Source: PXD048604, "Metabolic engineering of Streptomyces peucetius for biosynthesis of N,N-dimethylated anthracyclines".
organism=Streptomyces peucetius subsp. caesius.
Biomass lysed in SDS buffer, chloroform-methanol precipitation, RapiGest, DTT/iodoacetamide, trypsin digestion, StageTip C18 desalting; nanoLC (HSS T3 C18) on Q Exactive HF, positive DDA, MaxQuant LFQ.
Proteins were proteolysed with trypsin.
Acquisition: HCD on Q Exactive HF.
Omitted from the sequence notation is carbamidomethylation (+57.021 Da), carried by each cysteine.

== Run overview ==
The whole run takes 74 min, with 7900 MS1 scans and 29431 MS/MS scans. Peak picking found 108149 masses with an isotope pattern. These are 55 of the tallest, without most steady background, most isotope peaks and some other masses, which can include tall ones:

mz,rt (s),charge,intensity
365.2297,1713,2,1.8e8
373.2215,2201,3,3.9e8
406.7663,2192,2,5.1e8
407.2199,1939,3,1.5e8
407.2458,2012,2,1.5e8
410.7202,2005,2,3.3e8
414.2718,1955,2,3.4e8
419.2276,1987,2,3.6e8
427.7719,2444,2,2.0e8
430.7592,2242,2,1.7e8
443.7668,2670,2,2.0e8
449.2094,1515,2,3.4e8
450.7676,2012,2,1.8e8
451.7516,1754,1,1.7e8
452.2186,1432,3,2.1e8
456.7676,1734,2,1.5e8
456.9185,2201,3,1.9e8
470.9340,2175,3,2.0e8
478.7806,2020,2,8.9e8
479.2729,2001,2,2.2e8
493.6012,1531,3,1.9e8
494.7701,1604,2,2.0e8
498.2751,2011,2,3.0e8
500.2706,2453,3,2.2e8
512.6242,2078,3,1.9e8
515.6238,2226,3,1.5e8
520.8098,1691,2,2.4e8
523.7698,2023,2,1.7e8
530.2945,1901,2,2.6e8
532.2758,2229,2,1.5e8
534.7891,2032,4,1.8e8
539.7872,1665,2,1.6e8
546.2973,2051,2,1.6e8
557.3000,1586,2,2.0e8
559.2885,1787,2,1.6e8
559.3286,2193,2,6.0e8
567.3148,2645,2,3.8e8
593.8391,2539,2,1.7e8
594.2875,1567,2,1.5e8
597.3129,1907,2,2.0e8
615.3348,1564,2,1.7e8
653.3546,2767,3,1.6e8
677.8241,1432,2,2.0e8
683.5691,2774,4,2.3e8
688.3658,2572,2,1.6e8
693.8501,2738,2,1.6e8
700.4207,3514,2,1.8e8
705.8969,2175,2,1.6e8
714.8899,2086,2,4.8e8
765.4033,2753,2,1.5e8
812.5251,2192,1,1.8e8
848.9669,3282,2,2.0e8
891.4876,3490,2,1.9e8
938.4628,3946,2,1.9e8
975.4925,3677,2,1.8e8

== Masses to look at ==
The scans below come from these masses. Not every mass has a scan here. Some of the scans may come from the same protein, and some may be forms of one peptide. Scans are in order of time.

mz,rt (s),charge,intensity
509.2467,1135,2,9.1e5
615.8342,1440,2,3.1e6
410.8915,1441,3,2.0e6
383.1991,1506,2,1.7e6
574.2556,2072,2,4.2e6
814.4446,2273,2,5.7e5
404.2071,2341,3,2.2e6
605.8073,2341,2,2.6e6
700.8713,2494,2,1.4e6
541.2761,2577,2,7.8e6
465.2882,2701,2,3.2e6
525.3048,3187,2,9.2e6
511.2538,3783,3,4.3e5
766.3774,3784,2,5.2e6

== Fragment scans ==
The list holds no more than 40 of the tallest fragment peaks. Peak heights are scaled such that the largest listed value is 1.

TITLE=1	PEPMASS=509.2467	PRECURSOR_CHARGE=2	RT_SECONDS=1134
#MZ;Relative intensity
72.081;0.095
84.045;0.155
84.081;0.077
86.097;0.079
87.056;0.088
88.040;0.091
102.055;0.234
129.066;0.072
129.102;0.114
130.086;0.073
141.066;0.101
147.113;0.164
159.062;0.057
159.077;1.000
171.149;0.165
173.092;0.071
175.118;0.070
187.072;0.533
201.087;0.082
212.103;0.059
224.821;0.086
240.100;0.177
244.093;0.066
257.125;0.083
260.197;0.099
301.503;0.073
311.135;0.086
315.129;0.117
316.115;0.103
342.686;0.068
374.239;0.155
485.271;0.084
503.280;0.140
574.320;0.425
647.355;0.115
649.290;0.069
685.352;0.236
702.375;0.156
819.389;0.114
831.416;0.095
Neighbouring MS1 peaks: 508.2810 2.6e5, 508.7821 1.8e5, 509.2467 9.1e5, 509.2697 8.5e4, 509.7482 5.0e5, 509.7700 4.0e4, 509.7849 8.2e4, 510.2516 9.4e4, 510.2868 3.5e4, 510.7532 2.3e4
Fragment assignments: {"E-H2O immonium": 84.05, "K-NH3 immonium": 84.08, "L/I immonium": 86.10, "N immonium": 87.06, "a1+": 88.04, "E immonium": 102.06, "y1-H2O+": 129.10, "y1-NH3+": 130.09, "y1+": 147.11, "a2+": 159.08, "int(AE-CO)": 173.09, "b2+": 187.07, "int(AE)": 201.09, "int(EN)": 244.09, "y2+": 260.20, "int(AEN)": 315.13, "b3+": 316.12, "y6-H2O++": 342.69, "y3+": 374.24, "y4-H2O+": 485.27, "y4+": 503.28, "y5+": 574.32, "y6-NH3+": 685.35, "y6+": 702.38, "y7+": 831.42}
Candidate sequences:
1. DAEQAENLK (0.99)
From: DUF349 domain-containing protein (OGH68_06205, A0ABY6I2P8)

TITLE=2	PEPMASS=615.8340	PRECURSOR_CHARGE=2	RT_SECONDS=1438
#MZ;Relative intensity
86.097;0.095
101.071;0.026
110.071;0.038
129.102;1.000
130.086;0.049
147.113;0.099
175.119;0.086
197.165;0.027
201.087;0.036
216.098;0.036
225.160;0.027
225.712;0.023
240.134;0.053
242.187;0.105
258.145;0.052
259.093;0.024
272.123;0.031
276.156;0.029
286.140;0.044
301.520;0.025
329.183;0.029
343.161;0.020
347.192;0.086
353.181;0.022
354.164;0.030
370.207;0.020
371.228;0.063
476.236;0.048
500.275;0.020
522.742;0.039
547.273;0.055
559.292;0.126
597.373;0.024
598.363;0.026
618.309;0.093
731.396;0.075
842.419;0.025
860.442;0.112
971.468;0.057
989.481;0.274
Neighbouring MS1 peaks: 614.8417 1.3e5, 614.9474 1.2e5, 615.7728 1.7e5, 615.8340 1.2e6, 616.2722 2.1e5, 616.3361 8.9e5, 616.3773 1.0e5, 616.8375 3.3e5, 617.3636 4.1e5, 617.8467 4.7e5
Fragment assignments: {"L/I immonium": 86.10, "y1-H2O+": 129.10, "y1-NH3+": 130.09, "y1+": 147.11, "int(AE)": 201.09, "b2-NH3+": 225.16, "b2+": 242.19, "y2-H2O+": 258.15, "int(EE)": 259.09, "int(AAE)": 272.12, "y2+": 276.16, "y3-H2O+": 329.18, "int(AAEA)": 343.16, "y3+": 347.19, "b3+": 371.23, "y4+": 476.24, "b4+": 500.28, "y5+": 547.27, "y10++": 559.29, "y6+": 618.31, "y7+": 731.40, "y8-H2O+": 842.42, "y8+": 860.44, "y9-H2O+": 971.47, "y9+": 989.48}
Candidate sequences:
1. LKEELAAEAEK (0.99)
From: DUF349 domain-containing protein (OGH68_06205, A0ABY6I2P8)

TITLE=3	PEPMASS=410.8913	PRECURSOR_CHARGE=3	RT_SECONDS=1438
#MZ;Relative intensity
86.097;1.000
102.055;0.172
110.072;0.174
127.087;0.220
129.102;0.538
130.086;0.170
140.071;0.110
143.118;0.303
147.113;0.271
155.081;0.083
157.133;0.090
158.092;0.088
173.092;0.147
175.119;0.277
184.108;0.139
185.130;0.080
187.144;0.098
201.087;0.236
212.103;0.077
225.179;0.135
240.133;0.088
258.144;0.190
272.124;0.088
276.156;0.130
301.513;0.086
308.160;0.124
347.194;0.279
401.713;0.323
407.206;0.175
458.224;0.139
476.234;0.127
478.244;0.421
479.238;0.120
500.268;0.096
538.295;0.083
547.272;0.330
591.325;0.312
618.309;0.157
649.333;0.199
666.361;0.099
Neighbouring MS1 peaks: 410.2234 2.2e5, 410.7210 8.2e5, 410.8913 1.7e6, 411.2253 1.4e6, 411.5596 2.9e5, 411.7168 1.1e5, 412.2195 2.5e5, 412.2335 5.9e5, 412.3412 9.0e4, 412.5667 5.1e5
The same neutral mass as scan 2, at another charge and at about the same time. The peaks in common include scan 2's b4+, y1+, y2+, y3+, y4+, y5+ and y6+.
Fragment assignments: {"L/I immonium": 86.10, "E immonium": 102.06, "y1-H2O+": 129.10, "y1-NH3+": 130.09, "y1+": 147.11, "y2-H2O+": 258.14, "int(AAE)": 272.12, "y2+": 276.16, "y3+": 347.19, "y4-H2O+": 458.22, "y4+": 476.23, "b4+": 500.27, "y5+": 547.27, "y6+": 618.31}
Candidate sequences:
1. LKEELAAEAEK (0.99)
From: DUF349 domain-containing protein (OGH68_06205, A0ABY6I2P8)

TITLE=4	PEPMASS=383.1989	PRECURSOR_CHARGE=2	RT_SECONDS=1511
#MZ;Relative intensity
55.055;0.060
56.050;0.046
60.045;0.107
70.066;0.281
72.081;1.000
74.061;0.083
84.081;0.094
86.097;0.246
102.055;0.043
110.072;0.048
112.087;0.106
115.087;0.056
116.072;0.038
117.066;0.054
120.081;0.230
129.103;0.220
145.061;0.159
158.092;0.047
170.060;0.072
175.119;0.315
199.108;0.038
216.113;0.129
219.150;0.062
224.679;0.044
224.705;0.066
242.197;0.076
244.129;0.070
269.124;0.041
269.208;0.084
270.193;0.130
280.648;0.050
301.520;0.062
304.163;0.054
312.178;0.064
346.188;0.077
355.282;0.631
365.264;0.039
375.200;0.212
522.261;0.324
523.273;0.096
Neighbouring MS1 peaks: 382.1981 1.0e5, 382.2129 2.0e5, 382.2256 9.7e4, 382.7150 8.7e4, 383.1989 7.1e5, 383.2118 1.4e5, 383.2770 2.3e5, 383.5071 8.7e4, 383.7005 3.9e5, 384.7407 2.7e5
Fragment assignments: {"a1+": 60.05, "V immonium": 72.08, "E immonium": 102.06, "R-NH3 immonium": 112.09, "a2+": 117.07, "F immonium": 120.08, "b2+": 145.06, "y1-NH3+": 158.09, "y1+": 175.12, "b3+": 244.13, "y2+": 304.16, "y3+": 375.20, "y4+": 522.26}
Candidate sequences:
1. SGVFAER (0.99)
From: DUF349 domain-containing protein (OGH68_06205, A0ABY6I2P8)

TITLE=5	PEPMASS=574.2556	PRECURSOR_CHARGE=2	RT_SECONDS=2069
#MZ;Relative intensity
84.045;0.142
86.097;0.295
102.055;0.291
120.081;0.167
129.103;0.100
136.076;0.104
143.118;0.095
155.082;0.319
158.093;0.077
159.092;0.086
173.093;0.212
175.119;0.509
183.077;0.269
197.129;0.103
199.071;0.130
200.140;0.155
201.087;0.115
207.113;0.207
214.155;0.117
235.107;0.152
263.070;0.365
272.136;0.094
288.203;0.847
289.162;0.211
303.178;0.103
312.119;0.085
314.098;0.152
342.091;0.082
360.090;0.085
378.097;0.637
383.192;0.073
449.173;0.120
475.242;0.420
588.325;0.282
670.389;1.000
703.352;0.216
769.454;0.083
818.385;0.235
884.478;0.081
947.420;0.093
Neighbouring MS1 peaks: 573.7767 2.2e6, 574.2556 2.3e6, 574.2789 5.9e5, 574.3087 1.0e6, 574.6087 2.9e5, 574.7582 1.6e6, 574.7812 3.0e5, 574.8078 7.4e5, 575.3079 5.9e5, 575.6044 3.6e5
Fragment assignments: {"E-H2O immonium": 84.05, "L/I immonium": 86.10, "a1+": 102.06, "y1-NH3+": 158.09, "W immonium": 159.09, "a2+": 173.09, "y1+": 175.12, "b2-H2O+": 183.08, "b2+": 201.09, "y2-NH3+": 272.14, "y2+": 289.16, "b3-H2O+": 312.12, "y3+": 475.24, "y4+": 588.33, "y5+": 703.35, "y6+": 818.39, "y7+": 947.42}
Candidate sequences:
1. EAEDDLWNR (0.99)
From: DUF349 domain-containing protein (OGH68_06205, A0ABY6I2P8)

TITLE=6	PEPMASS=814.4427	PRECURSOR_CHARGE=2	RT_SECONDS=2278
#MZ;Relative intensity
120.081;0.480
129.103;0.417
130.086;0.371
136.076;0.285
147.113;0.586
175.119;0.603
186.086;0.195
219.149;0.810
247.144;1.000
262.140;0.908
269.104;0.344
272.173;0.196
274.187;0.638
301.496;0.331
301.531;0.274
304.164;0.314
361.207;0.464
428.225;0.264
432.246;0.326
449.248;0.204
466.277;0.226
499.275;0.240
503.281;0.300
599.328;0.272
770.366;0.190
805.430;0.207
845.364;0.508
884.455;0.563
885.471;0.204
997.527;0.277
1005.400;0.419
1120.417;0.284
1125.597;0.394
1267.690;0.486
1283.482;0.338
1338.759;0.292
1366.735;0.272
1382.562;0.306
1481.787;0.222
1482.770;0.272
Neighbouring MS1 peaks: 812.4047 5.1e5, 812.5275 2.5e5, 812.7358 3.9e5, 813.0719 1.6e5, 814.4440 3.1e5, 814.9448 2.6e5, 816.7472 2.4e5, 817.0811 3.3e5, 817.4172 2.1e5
Fragment assignments: {"y1-H2O+": 129.10, "y1-NH3+": 130.09, "y1+": 147.11, "y2+": 262.14, "y3+": 361.21, "b4+": 428.23, "y4+": 432.25, "b10++": 499.28, "y5+": 503.28, "prec-H2O++": 805.43, "b9+": 884.46, "b10+": 997.53, "b11+": 1125.60, "b13+": 1267.69, "b14+": 1366.74, "b15+": 1481.79}
Candidate sequences:
1. ARAEGLTGQLQAAVDK (0.99)
From: DUF349 domain-containing protein (OGH68_06205, A0ABY6I2P8)

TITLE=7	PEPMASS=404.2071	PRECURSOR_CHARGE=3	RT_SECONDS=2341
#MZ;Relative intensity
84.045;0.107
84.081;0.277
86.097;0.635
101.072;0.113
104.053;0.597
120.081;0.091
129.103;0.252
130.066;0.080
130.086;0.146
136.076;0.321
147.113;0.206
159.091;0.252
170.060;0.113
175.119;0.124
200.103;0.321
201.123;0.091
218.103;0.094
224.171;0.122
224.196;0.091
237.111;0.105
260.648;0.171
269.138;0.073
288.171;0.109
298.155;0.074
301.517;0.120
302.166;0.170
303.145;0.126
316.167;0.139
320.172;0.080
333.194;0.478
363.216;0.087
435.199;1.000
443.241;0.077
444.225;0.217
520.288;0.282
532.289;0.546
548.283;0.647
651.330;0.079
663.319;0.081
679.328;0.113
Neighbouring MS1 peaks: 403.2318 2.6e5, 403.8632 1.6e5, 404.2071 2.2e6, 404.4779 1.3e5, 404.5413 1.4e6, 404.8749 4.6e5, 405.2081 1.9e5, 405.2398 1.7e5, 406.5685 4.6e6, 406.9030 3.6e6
Fragment assignments: {"Q-NH3 immonium": 84.05, "K-NH3 immonium": 84.08, "L/I immonium": 86.10, "Q immonium": 101.07, "M immonium": 104.05, "y1-H2O+": 129.10, "y1-NH3+": 130.09, "Y immonium": 136.08, "y1+": 147.11, "W immonium": 159.09, "int(AQ)": 200.10, "b3++": 218.10, "b2-NH3+": 303.15, "y2-NH3+": 316.17, "b2+": 320.17, "y2+": 333.19, "b3+": 435.20, "y3-H2O+": 443.24, "y3-NH3+": 444.23, "a4+": 520.29, "y4+": 532.29, "b4+": 548.28, "a5+": 651.33, "b5+": 679.33}
Candidate sequences:
1. YRDLMAQWK (0.99)
From: DUF349 domain-containing protein (OGH68_06205, A0ABY6I2P8)

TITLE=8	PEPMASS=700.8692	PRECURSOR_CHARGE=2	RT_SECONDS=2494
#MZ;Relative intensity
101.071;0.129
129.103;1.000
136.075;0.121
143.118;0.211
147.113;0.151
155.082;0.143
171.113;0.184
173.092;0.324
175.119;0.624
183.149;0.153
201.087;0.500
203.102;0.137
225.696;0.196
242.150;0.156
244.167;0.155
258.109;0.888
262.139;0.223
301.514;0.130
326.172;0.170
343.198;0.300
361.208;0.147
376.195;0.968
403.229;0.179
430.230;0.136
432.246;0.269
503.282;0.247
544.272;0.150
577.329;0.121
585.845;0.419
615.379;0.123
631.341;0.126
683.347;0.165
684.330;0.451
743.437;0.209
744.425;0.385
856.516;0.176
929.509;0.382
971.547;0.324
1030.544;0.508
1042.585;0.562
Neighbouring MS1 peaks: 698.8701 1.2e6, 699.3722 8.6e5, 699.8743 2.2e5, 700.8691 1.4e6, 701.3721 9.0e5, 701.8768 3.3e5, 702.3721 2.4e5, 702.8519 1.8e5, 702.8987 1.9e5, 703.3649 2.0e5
Compared with scan 6, the neutral mass is about 227.15 Da lighter. Recurring here: scan 6's y1+, y2+, y3+, y4+ and y5+.
Fragment assignments: {"Q immonium": 101.07, "y1-H2O+": 129.10, "y1+": 147.11, "a2+": 173.09, "b2+": 201.09, "int(AAV)": 242.15, "b3+": 258.11, "y2+": 262.14, "y3-H2O+": 343.20, "y3+": 361.21, "y4+": 432.25, "y5+": 503.28, "y6+": 631.34, "y7+": 744.43, "y9+": 929.51, "y10+": 1030.54}
Candidate sequences:
1. AEGLTGQLQAAVDK (0.90)
From: DUF349 domain-containing protein (OGH68_06205, A0ABY6I2P8)

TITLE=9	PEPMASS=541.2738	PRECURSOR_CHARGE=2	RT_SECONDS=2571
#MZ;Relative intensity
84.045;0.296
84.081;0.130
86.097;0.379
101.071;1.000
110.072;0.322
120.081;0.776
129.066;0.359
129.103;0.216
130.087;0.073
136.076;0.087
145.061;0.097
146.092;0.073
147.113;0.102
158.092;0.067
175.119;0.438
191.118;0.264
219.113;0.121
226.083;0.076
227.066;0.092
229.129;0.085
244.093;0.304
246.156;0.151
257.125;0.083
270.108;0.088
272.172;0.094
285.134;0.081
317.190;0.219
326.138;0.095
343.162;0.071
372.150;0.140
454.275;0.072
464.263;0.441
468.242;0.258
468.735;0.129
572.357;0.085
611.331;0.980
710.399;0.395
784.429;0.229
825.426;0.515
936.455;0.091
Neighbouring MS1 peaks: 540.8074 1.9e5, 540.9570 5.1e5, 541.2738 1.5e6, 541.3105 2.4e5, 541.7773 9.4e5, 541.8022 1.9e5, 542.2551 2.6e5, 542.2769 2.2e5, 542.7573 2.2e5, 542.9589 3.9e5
Fragment assignments: {"Q-NH3 immonium": 84.05, "a2+": 101.07, "F immonium": 120.08, "b2+": 129.07, "y1-NH3+": 158.09, "y1+": 175.12, "int(FA-CO)": 191.12, "int(FA)": 219.11, "a3+": 229.13, "int(QD)": 244.09, "y2+": 246.16, "b3+": 257.13, "y3+": 317.19, "int(QDV)": 343.16, "b4+": 372.15, "y4+": 464.26, "y8-H2O++": 468.24, "y8-NH3++": 468.74, "y5+": 611.33, "y6+": 710.40, "y7+": 825.43, "y8-NH3+": 936.46}
Candidate sequences:
1. GAQDVFFAAR (0.99)
From: DUF349 domain-containing protein (OGH68_06205, A0ABY6I2P8)

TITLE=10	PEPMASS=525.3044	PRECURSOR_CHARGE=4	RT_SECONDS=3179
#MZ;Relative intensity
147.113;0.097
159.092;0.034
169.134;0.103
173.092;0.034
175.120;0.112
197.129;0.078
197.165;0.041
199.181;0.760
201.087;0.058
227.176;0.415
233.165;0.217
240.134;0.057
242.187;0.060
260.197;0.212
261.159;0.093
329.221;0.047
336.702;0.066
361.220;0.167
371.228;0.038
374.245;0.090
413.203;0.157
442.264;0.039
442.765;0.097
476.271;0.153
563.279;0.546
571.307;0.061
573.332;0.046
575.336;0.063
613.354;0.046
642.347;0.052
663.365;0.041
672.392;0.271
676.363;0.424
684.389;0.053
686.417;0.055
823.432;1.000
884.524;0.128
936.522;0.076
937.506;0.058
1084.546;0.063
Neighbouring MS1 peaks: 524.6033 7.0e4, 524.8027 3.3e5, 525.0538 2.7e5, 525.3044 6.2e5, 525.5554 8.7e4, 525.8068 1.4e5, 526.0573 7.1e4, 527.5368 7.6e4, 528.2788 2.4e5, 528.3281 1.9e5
Fragment assignments: {"y1+": 147.11, "b2+": 242.19, "y2+": 260.20, "y6++": 336.70, "b3+": 371.23, "y4+": 476.27, "y5+": 575.34, "b5+": 613.35, "b12++": 663.37, "y6+": 672.39, "b6+": 684.39, "b9-H2O+": 937.51, "b10+": 1084.55}
Candidate sequences:
1. LKEELAAEAEKLVPVTDLK selected as M+2 (0.99)
From: DUF349 domain-containing protein (OGH68_06205, A0ABY6I2P8)

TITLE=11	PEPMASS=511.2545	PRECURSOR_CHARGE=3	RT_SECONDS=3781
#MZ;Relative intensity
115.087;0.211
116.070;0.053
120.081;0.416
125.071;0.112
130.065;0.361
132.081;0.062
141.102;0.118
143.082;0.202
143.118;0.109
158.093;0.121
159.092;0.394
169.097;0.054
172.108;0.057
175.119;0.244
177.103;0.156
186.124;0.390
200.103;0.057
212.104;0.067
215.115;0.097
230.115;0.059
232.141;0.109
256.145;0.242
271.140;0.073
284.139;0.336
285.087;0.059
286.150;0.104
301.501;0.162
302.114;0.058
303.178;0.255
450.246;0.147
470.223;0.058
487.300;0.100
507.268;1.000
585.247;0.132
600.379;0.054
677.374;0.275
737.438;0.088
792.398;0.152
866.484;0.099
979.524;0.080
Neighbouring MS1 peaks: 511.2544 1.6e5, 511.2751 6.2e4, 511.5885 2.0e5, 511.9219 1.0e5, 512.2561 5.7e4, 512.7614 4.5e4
Fragment assignments: {"a2+": 115.09, "F immonium": 120.08, "b2-H2O+": 125.07, "b2+": 143.08, "y1-NH3+": 158.09, "W immonium": 159.09, "int(AQ-CO)": 172.11, "y1+": 175.12, "int(AQ)": 200.10, "y2-NH3+": 215.12, "y2+": 232.14, "int(PW-CO)": 256.15, "b3+": 271.14, "int(PW)": 284.14, "y3-NH3+": 286.15, "int(WD)": 302.11, "y3+": 303.18, "y4+": 450.25, "int(PWW)": 470.22, "y5+": 507.27, "int(PWWD)": 585.25, "y7+": 677.37, "y8+": 792.40}
Candidate sequences:
1. AAQPWWDGLGFAGR (0.99)

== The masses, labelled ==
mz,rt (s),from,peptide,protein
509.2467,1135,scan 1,DAEQAENLK,DUF349 domain-containing protein (A0ABY6I2P8)
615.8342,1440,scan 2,LKEELAAEAEK,DUF349 domain-containing protein (A0ABY6I2P8)
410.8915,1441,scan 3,LKEELAAEAEK,DUF349 domain-containing protein (A0ABY6I2P8)
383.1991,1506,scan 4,SGVFAER,DUF349 domain-containing protein (A0ABY6I2P8)
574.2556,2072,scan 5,EAEDDLWNR,DUF349 domain-containing protein (A0ABY6I2P8)
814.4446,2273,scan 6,ARAEGLTGQLQAAVDK,DUF349 domain-containing protein (A0ABY6I2P8)
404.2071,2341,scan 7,YRDLMAQWK,DUF349 domain-containing protein (A0ABY6I2P8)
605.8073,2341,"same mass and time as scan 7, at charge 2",YRDLMAQWK,DUF349 domain-containing protein (A0ABY6I2P8)
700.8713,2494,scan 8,AEGLTGQLQAAVDK,DUF349 domain-containing protein (A0ABY6I2P8)
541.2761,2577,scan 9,GAQDVFFAAR,DUF349 domain-containing protein (A0ABY6I2P8)
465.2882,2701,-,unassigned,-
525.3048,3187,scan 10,LKEELAAEAEKLVPVTDLK selected as M+2,DUF349 domain-containing protein (A0ABY6I2P8)
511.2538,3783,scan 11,AAQPWWDGLGFAGR,-
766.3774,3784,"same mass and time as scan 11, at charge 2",AAQPWWDGLGFAGR,-

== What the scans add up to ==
- Scans 1, 2, 3, 4, 5, 6, 7, 8, 9 and 10: 9 peptides of DUF349 domain-containing protein (OGH68_06205, A0ABY6I2P8). These scans cover residues 225-233, 241-249, 252-296 and 351-366 of its 409 residues.